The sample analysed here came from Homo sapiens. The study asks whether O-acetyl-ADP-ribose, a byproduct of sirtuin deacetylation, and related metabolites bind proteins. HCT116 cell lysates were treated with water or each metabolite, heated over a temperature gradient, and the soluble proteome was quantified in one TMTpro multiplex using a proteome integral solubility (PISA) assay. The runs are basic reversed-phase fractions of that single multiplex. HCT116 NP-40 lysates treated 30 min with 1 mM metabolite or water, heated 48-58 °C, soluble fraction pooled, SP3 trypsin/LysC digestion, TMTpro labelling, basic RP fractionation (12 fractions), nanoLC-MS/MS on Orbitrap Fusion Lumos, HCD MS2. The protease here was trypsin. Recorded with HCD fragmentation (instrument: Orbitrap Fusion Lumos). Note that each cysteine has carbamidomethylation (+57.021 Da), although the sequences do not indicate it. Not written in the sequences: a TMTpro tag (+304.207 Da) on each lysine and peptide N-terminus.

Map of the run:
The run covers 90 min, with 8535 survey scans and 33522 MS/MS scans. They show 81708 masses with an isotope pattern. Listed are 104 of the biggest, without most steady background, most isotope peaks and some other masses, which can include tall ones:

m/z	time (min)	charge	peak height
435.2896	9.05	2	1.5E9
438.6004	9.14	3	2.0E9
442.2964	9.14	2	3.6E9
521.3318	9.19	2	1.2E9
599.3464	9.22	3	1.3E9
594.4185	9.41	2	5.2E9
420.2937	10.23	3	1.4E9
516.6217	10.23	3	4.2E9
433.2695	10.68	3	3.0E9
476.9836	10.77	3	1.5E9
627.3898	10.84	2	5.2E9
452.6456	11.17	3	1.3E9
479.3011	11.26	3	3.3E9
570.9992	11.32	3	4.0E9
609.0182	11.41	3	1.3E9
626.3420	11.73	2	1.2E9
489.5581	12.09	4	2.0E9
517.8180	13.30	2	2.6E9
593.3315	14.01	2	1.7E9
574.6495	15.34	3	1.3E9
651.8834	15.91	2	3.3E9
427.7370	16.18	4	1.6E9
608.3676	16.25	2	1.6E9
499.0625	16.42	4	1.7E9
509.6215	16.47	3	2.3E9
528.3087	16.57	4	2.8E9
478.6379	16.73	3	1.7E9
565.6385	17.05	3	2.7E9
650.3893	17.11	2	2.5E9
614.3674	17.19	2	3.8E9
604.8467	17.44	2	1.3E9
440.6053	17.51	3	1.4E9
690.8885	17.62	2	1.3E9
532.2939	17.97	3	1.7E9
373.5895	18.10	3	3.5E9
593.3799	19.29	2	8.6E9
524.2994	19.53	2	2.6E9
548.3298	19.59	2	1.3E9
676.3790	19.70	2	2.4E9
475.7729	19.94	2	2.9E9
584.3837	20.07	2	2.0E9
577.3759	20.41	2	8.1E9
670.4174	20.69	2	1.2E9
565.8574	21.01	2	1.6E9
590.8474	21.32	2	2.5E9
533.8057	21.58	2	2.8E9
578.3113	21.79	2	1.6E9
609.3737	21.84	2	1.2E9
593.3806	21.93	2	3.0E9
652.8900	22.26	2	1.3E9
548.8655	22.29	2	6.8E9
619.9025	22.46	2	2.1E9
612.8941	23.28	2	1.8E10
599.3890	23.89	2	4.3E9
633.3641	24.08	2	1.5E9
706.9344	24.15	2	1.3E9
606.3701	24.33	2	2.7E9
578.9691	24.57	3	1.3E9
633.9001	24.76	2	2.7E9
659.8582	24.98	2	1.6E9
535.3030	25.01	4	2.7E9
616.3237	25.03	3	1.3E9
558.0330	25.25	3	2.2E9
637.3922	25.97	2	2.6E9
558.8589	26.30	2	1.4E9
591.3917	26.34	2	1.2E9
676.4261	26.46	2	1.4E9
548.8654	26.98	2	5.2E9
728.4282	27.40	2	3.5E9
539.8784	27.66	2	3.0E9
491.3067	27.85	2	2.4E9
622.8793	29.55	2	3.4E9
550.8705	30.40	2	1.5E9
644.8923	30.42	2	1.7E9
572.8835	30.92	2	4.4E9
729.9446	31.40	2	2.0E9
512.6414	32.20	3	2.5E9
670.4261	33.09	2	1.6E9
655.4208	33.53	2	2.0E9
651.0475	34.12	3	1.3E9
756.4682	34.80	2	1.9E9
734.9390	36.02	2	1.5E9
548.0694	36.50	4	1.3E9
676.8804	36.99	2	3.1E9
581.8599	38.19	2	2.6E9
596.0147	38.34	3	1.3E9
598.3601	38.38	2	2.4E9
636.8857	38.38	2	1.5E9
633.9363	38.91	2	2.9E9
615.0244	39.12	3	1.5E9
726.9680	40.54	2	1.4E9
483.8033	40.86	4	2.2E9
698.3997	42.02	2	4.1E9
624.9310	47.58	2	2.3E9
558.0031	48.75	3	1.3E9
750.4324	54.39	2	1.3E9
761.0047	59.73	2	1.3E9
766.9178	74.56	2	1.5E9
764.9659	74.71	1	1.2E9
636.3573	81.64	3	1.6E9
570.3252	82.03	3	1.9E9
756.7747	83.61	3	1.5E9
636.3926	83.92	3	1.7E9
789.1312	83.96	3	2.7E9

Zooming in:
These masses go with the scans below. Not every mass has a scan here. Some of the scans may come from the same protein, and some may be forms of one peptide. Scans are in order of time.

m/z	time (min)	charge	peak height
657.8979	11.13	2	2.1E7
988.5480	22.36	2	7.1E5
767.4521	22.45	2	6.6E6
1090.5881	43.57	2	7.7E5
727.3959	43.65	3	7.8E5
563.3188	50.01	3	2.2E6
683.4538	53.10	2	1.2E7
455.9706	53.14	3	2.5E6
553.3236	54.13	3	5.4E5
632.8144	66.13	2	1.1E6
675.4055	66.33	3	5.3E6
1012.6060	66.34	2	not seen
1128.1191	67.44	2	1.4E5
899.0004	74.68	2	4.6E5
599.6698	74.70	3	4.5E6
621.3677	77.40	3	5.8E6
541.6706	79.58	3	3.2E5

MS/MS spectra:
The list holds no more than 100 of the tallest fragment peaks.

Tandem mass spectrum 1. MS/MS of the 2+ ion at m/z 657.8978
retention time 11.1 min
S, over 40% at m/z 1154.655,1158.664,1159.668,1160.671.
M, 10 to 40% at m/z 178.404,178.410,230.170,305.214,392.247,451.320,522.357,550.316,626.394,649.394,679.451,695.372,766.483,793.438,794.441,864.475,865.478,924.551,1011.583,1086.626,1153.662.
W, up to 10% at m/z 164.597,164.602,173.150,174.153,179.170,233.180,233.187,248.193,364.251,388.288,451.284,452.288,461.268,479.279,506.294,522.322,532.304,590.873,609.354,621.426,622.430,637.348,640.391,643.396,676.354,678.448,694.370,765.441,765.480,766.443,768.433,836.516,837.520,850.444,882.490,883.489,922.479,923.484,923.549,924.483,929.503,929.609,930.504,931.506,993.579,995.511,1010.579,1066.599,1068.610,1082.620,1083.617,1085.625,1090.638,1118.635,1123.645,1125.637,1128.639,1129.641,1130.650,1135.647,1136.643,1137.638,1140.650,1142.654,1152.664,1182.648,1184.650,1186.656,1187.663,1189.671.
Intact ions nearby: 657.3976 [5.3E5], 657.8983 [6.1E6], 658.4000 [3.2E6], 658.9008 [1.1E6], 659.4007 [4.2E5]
Peak assignments:
- y1, 451.320
- y2, 522.357
- y3, 621.426
- y4, 678.448
- y5, 765.480
- y6, 836.516
- y7, 923.549
- b1, 392.247
- b2, 479.279
- b3, 550.316
- b4, 637.348
- b5, 694.370
- b6, 793.438
- b7, 864.475
- b2-H2O, 461.268
- b3-H2O, 532.304
- b5-H2O, 676.354
- a1, 364.251
- a2, 451.284
- a3, 522.322
- a4, 609.354
- a6, 765.441
- whole tag, 305.214
Peptide call: SSASGVAK (confidence 99%)
From: Probable E3 ubiquitin-protein ligase IRF2BPL (IRF2BPL, Q9H1B7)

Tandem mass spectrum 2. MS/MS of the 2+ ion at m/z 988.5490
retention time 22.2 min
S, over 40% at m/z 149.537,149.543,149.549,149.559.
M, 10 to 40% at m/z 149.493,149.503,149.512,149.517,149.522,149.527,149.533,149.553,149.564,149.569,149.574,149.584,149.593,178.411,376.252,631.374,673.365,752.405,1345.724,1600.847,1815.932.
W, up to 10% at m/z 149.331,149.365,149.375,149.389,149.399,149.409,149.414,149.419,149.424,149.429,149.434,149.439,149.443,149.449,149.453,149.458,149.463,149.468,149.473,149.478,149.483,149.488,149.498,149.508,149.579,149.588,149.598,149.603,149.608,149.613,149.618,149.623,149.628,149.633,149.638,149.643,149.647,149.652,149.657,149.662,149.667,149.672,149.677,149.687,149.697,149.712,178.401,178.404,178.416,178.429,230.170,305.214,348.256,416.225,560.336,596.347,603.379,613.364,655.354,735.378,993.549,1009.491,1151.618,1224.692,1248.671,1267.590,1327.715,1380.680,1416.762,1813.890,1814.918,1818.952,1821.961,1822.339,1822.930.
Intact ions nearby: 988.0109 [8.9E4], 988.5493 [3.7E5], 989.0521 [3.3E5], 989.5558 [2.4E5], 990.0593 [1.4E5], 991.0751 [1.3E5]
Peak assignments:
- y4, 416.225
- y7, 655.354
- y8, 752.405
- y11, 993.549
- y13, 1151.618
- y14, 1248.671
- y15, 1345.724
- y15^2, 673.365
- y16, 1416.762
- y18, 1600.847
- b1, 376.252
- b3, 560.336
- b4, 631.374
- b11, 1224.692
- y8-NH3, 735.378
- y15-H2O, 1327.715
- b4-H2O, 613.364
- a1, 348.256
- a4, 603.379
- whole tag, 305.214
Peptide call: APSAPPGTGALPPAAPSGR (confidence 99%)
From: Probable E3 ubiquitin-protein ligase IRF2BPL (IRF2BPL, Q9H1B7)

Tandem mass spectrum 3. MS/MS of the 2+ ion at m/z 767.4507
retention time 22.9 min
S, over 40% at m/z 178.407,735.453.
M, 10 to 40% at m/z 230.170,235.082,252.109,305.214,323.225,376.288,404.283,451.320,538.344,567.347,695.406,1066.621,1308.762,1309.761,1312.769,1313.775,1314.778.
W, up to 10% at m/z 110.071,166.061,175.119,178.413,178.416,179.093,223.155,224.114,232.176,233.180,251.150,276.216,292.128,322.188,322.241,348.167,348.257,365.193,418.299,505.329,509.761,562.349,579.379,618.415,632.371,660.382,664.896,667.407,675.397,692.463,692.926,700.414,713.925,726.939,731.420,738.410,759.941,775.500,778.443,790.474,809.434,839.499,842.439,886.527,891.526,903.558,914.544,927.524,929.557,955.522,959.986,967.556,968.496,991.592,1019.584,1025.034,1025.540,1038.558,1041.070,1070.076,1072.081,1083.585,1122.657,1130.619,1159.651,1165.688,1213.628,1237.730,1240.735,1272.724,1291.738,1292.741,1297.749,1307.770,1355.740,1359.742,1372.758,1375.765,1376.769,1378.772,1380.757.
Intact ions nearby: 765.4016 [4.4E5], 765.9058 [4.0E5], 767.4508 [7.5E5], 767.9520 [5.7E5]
Peak assignments:
- y1, 451.320
- y2, 579.379
- y3, 692.463
- y4, 839.499
- y5, 967.556
- y6, 1130.619
- b1, 404.283
- b2, 567.347
- b3, 695.406
- b4, 842.439
- b5, 955.522
- b6, 1083.585
- y2-NH3, 562.349
- y4-CH4SO, 775.500
- y5-CH4SO, 903.558
- y6-CH4SO, 1066.621
- b4-CH4SO, 778.443
- b5-CH4SO, 891.526
- b6-CH4SO, 1019.584
- a1, 376.288
- a3, 667.407
- a5, 927.524
- prec-CH4SO^2, 735.453
- whole tag, 305.214
Peptide call: VYQM(ox)LQK (confidence 99%)
From: Receptor-interacting serine/threonine-protein kinase 1 (RIPK1, Q13546)

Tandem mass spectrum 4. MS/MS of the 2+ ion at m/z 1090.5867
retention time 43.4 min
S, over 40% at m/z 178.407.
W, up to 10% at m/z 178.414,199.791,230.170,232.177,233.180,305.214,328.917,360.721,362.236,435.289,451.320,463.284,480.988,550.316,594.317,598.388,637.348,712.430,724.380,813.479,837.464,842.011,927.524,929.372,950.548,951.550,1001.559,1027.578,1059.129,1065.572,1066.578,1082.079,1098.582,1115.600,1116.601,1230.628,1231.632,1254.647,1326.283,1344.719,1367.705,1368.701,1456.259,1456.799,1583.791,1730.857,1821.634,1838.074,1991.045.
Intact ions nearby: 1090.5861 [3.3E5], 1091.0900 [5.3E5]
Peak assignments:
- y1, 451.320
- y2, 598.388
- y3, 712.430
- y4, 813.479
- y5, 927.524
- y7, 1115.600
- y8, 1230.628
- y10, 1456.799
- b1, 362.236
- b2, 463.284
- b3, 550.316
- b4, 637.348
- b5, 724.380
- b6, 837.464
- b7, 950.548
- b8, 1065.572
- b11, 1367.705
- y7-NH3, 1098.582
- a2, 435.289
- prec-NH3^2, 1082.079
- whole tag, 305.214
- b7 13C, 951.550
- b8 13C, 1066.578
- y8 13C, 1231.632
- b11 13C, 1368.701
Peptide call: GTSSSLLDSTNTNFK (confidence 99%)
From: Receptor-interacting serine/threonine-protein kinase 1 (RIPK1, Q13546)

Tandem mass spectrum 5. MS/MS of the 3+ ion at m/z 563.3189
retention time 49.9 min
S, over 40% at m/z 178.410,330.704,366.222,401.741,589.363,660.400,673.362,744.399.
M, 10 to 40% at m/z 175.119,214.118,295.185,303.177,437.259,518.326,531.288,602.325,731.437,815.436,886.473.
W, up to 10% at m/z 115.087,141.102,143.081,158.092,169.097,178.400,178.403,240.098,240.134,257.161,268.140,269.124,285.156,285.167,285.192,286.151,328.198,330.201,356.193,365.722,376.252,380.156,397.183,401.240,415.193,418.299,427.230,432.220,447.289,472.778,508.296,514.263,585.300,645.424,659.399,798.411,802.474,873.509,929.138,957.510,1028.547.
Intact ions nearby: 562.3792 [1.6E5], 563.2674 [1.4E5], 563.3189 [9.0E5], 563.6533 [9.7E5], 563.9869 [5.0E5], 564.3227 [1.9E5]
Peak assignments:
- y1, 175.119
- y2, 303.177
- y3, 432.220
- y4, 531.288
- y5, 602.325
- y6, 673.362
- y7, 744.399
- y8, 815.436
- y9, 886.473
- y10, 957.510
- y11, 1028.547
- b1, 376.252
- b2, 447.289
- b3, 518.326
- b4, 589.363
- b5, 660.400
- b6, 731.437
- b7, 802.474
- b8, 873.509
- y1-NH3, 158.092
- y2-H2O, 285.167
- y2-NH3, 286.151
- y3-NH3, 415.193
- y4-NH3, 514.263
- y5-NH3, 585.300
- y8-NH3, 798.411
- int. AA-CO, 115.087
- int. AA, 143.081
- int. AAA, 214.118
- int. AAAA, 285.156
Peptide call: AAAAAAAAAAAAVEQR (confidence 99%)
From: Probable E3 ubiquitin-protein ligase IRF2BPL (IRF2BPL, Q9H1B7)

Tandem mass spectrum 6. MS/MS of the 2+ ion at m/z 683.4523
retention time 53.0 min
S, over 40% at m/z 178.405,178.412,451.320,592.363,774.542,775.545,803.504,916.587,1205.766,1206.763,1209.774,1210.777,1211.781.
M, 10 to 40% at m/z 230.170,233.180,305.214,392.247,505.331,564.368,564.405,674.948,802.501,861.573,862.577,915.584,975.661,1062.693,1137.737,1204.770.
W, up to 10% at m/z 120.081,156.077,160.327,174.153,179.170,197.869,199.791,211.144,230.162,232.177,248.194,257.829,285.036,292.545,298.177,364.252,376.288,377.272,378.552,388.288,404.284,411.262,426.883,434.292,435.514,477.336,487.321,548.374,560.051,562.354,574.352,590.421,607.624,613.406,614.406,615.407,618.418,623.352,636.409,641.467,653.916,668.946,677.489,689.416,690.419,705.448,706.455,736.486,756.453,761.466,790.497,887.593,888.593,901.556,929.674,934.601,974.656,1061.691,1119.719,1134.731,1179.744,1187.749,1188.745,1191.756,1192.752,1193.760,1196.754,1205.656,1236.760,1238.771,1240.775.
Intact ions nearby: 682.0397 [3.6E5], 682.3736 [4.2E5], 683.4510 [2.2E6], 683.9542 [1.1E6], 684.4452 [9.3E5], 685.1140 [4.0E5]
Peak assignments:
- y1, 451.320
- y2, 564.405
- y3, 677.489
- y4, 774.542
- y5, 861.573
- y6, 974.656
- b1, 392.247
- b2, 505.331
- b3, 592.363
- b4, 689.416
- b5, 802.501
- b6, 915.584
- y1-NH3, 434.292
- b2-H2O, 487.321
- b3-H2O, 574.352
- a1, 364.252
- a2, 477.336
- a3, 564.368
- a6, 887.593
- int. LSP, 298.177
- int. LSPL, 411.262
- whole tag, 305.214
Peptide call: SLSPLIK (confidence 99%)
From: HAUS augmin-like complex subunit 6 (HAUS6, Q7Z4H7)

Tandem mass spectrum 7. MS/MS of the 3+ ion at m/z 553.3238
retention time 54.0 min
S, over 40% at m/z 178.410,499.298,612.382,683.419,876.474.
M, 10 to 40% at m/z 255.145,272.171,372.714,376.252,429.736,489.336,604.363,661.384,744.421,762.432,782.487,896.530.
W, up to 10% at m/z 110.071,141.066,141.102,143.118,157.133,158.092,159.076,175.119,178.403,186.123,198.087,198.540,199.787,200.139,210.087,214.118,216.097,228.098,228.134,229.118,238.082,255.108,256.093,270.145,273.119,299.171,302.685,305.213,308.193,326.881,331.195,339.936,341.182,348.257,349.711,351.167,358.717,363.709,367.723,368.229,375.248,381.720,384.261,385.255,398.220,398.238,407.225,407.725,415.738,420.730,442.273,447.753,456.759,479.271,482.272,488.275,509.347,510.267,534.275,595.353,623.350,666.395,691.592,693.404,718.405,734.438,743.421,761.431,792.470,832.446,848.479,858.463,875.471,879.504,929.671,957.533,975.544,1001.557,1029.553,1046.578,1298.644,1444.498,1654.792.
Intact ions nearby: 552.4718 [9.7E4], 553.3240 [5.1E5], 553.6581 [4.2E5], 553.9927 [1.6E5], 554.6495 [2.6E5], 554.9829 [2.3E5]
Peak assignments:
- y1, 175.119
- y2, 272.171
- y3, 385.255
- y4, 499.298
- y5, 612.382
- y6, 683.419
- y7, 782.487
- y8, 896.530
- b1, 376.252
- b2, 489.336
- b3, 604.363
- b4, 661.384
- b5, 762.432
- b6, 876.474
- b7, 975.544
- b8, 1046.578
- y1-NH3, 158.092
- y2-NH3, 255.145
- y3-NH3, 368.229
- y4-NH3, 482.272
- y5-NH3, 595.353
- y6-NH3, 666.395
- y8-NH3, 879.504
- b5-H2O, 744.421
- b6-H2O, 858.463
- b7-H2O, 957.533
- b8-NH3, 1029.553
- a1, 348.257
- a5, 734.438
- a6, 848.479
- int. GT-H2O, 141.066
- int. GT, 159.076
- int. NV-CO, 186.123
- int. TN-H2O, 198.087
- int. IN-CO, 200.139
- int. NV, 214.118
- int. TN, 216.097
- int. IN, 228.134
- int. LD, 229.118
- int. GTN-H2O, 255.108
- int. GTN, 273.119
- int. AIN, 299.171
- int. NVAI, 398.238
- whole tag, 305.213
Peptide call: ALDGTNVAINIPR (confidence 99%)
From: HAUS augmin-like complex subunit 6 (HAUS6, Q7Z4H7)

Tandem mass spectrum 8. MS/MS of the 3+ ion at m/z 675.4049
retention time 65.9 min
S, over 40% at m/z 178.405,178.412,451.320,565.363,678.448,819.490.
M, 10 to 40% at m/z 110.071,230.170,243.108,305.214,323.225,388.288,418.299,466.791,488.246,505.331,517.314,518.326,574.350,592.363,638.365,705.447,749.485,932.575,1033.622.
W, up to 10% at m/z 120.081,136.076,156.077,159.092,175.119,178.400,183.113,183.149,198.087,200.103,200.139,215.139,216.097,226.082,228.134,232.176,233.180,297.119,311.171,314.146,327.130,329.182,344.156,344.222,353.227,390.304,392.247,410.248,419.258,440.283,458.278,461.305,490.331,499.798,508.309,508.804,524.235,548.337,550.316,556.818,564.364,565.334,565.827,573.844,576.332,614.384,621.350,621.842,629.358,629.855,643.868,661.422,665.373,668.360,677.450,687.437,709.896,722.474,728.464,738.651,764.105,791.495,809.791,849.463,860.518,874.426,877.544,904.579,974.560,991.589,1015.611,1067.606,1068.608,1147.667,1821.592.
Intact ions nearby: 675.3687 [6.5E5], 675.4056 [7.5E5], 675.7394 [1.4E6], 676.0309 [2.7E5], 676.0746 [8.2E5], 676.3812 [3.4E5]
Peak assignments:
- y1, 451.320
- y2, 565.363
- y3, 678.448
- y4, 749.485
- y5, 877.544
- y6, 991.589
- b1, 418.299
- b2, 505.331
- b3, 592.363
- b4, 705.447
- b5, 819.490
- b6, 932.575
- b7, 1033.622
- b8, 1147.667
- y2-NH3, 548.337
- y3-NH3, 661.422
- y5-NH3, 860.518
- y6-NH3, 974.560
- b3-H2O, 574.350
- b4-H2O, 687.437
- b7-H2O, 1015.611
- a1, 390.304
- a3, 564.364
- a4, 677.450
- a5, 791.495
- a6, 904.579
- int. TN-H2O, 198.087
- int. QA, 200.103
- int. LN-CO, 200.139
- int. LT, 215.139
- int. TN, 216.097
- int. LN, 228.134
- int. NQ, 243.108
- int. NLT-H2O, 311.171
- int. NQA, 314.146
- int. NLT, 329.182
- int. TNQ, 344.156
- whole tag, 305.214
Peptide call: LSSLNLTNQALNK (confidence 99%)
From: C2 domain-containing protein 5 (C2CD5, Q86YS7)

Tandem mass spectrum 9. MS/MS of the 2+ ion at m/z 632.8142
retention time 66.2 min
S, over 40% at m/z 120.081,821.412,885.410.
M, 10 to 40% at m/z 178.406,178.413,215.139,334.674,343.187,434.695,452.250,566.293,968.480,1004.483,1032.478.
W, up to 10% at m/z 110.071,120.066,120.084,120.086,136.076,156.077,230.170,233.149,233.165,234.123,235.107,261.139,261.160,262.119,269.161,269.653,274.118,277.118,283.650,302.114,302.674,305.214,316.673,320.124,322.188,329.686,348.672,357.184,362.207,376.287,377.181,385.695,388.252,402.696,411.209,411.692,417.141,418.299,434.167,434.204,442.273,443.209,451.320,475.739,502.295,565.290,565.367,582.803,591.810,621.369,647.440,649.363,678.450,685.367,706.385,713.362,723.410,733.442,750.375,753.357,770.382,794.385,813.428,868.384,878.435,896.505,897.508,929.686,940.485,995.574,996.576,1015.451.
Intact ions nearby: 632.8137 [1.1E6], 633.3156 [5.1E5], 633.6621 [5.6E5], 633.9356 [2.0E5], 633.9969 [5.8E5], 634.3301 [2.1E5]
Peak assignments:
- y1, 120.066
- y2, 233.149
- b1, 452.250
- b2, 566.293
- b3, 713.362
- b4, 770.382
- b5, 885.410
- b6, 1032.478
- y2-H2O, 215.139
- y3-H2O, 362.207
- b2-CH4SO, 502.295
- b3-CH4SO, 649.363
- b4-CH4SO, 706.385
- b4-NH3, 753.357
- b5-CH4SO, 821.412
- b5-NH3, 868.384
- b6-CH4SO, 968.480
- b6-NH3, 1015.451
- a3, 685.367
- a6, 1004.483
- int. FL-CO, 233.165
- int. NF-CO, 234.123
- int. FL, 261.160
- int. NF, 262.119
- int. FGD, 320.124
- int. NFGD, 434.167
- imm F, 120.081
- whole tag, 305.214
Peptide call: M(ox)NFGDFLT (confidence 99%)
From: Centrin-2 (CETN2, P41208)

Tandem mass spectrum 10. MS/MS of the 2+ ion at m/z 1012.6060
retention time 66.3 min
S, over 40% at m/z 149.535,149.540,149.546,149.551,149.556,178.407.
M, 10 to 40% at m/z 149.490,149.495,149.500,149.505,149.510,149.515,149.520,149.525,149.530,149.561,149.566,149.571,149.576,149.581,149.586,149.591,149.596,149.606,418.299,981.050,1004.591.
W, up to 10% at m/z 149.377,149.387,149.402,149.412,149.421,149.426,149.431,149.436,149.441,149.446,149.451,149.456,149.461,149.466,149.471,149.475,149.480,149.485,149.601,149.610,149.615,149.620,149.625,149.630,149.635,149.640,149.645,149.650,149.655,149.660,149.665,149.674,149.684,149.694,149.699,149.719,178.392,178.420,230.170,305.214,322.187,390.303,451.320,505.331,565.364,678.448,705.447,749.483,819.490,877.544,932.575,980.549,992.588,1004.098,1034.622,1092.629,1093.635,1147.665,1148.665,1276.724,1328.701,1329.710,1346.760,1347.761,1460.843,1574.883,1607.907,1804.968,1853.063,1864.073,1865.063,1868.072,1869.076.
The same neutral mass as scan 8, at another charge and at about the same time. The peaks in common include that scan's b5, b6, b8, y1, y2, y3, y4 and y5.
Peak assignments:
- y1, 451.320
- y2, 565.364
- y3, 678.448
- y4, 749.483
- y5, 877.544
- y7, 1092.629
- b1, 418.299
- b2, 505.331
- b4, 705.447
- b5, 819.490
- b6, 932.575
- b8, 1147.665
- b10, 1346.760
- a1, 390.303
- prec-NH3^2, 1004.098
- whole tag, 305.214
- prec-NH3^2 13C, 1004.591
- y7 13C, 1093.635
- b8 13C, 1148.665
Peptide call: LSSLNLTNQALNK (confidence 90%)
From: C2 domain-containing protein 5 (C2CD5, Q86YS7)

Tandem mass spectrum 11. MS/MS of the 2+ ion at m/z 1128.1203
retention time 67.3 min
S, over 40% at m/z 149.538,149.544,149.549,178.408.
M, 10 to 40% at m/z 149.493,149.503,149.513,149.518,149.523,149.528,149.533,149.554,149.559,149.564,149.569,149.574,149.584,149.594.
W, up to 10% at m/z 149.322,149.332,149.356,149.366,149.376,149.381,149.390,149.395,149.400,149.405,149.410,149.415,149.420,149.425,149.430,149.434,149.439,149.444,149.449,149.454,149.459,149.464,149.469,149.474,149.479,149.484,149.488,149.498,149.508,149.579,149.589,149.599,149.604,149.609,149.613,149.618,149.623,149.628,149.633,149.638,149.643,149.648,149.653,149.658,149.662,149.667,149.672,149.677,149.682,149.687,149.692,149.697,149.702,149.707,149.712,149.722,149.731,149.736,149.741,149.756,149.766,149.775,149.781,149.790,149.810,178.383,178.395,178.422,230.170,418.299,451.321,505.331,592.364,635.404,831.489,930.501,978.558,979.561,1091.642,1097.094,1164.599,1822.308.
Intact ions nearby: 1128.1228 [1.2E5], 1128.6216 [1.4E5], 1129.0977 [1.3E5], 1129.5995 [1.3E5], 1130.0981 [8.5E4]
Peak assignments:
- y1, 451.321
- y3, 635.404
- y8, 1164.599
- b1, 418.299
- b2, 505.331
- b3, 592.364
- b6, 831.489
- b7, 978.558
- b8, 1091.642
- b7 13C, 979.561
Peptide call: LSSPAAFLPACNSPSK (confidence 90%)
From: C2 domain-containing protein 5 (C2CD5, Q86YS7)

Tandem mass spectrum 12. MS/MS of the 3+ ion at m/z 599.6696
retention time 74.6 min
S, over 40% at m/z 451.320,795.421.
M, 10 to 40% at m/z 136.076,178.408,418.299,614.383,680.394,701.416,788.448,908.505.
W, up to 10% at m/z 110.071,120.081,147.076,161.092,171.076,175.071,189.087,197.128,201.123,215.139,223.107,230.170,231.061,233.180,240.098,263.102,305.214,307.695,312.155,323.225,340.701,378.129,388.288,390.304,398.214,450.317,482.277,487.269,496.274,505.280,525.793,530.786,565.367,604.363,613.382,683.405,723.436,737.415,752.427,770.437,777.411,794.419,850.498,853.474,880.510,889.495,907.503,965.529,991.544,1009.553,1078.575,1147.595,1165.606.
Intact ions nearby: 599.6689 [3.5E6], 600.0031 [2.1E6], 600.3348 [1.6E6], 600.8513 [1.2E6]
Peak assignments:
- y1, 451.320
- y2, 614.383
- y2^2, 307.695
- y3, 701.416
- y4, 788.448
- y5, 889.495
- b1, 418.299
- b2, 565.367
- b3, 680.394
- b4, 795.421
- b5, 908.505
- b6, 1009.553
- y3-H2O, 683.405
- y4-H2O, 770.437
- b4-H2O, 777.411
- b6-H2O, 991.544
- b7-H2O, 1078.575
- b8-H2O, 1165.606
- a1, 390.304
- a5, 880.510
- int. SS-CO, 147.076
- int. TS-CO, 161.092
- int. TS-H2O, 171.076
- int. SS, 175.071
- int. TS, 189.087
- int. LT-H2O, 197.128
- int. LT, 215.139
- int. DD, 231.061
- int. FD, 263.102
- int. FDD, 378.129
- imm F, 120.081
- imm Y, 136.076
- whole tag, 305.214
Peptide call: LFDDLTSSYK (confidence 99%)
From: Serine/threonine-protein phosphatase 2A 56 kDa regulatory subunit alpha isoform (PPP2R5A, Q15172)

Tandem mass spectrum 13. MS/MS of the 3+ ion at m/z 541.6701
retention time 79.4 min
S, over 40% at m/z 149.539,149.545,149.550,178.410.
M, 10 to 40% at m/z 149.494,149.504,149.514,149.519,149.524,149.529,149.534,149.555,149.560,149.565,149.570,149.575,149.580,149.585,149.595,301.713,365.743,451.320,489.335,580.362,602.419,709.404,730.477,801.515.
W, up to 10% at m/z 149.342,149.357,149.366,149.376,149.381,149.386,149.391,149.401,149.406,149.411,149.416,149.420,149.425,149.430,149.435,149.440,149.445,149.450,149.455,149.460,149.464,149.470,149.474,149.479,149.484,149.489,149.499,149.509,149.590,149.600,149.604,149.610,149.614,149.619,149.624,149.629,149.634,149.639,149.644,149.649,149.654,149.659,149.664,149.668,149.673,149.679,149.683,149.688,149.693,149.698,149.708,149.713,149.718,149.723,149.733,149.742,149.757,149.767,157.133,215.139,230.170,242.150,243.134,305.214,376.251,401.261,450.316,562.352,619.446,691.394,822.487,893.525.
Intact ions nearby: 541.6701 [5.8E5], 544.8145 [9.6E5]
Peak assignments:
- y1, 451.320
- y2, 580.362
- y3, 709.404
- y4, 822.487
- y5, 893.525
- b1, 376.251
- b2, 489.335
- b3, 602.419
- b4, 730.477
- b5, 801.515
- y2-H2O, 562.352
- y3-H2O, 691.394
- whole tag, 305.214
Peptide call: ALLQALEEK (confidence 99%)
From: Intermembrane lipid transfer protein VPS13D (VPS13D, Q5THJ4)

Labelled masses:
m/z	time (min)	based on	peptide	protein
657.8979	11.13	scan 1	SSASGVAK	IRF2BPL
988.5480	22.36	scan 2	APSAPPGTGALPPAAPSGR	IRF2BPL
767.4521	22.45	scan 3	VYQM(ox)LQK	RIPK1
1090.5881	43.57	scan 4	GTSSSLLDSTNTNFK	RIPK1
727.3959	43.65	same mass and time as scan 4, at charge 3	GTSSSLLDSTNTNFK	RIPK1
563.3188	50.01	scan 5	AAAAAAAAAAAAVEQR	IRF2BPL
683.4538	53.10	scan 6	SLSPLIK	HAUS6
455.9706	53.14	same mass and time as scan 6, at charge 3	SLSPLIK	HAUS6
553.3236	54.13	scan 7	ALDGTNVAINIPR	HAUS6
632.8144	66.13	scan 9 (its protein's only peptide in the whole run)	M(ox)NFGDFLT	CETN2 (rests on one peptide)
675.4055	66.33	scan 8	LSSLNLTNQALNK	C2CD5
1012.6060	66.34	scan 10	LSSLNLTNQALNK	C2CD5
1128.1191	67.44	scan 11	LSSPAAFLPACNSPSK	C2CD5
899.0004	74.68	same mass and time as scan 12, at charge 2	LFDDLTSSYK	PPP2R5A
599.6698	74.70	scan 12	LFDDLTSSYK	PPP2R5A
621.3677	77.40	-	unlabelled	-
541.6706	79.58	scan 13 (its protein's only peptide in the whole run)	ALLQALEEK	VPS13D (rests on one peptide)

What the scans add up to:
- Scans 1, 2 and 5: 3 peptides of Probable E3 ubiquitin-protein ligase IRF2BPL (IRF2BPL, Q9H1B7). These scans cover residues 153-168, 432-439 and 517-535 of its 796 residues.
- Scans 3 and 4: 2 peptides of Receptor-interacting serine/threonine-protein kinase 1 (RIPK1, Q13546). These scans cover residues 551-565 and 628-634 of its 671 residues.
- Scans 6 and 7: 2 peptides of HAUS augmin-like complex subunit 6 (HAUS6, Q7Z4H7). These scans cover residues 266-278 and 906-912 of its 955 residues.
- Scans 8, 10 and 11: 2 peptides of C2 domain-containing protein 5 (C2CD5, Q86YS7). These scans cover residues 248-263 and 733-745 of its 1000 residues.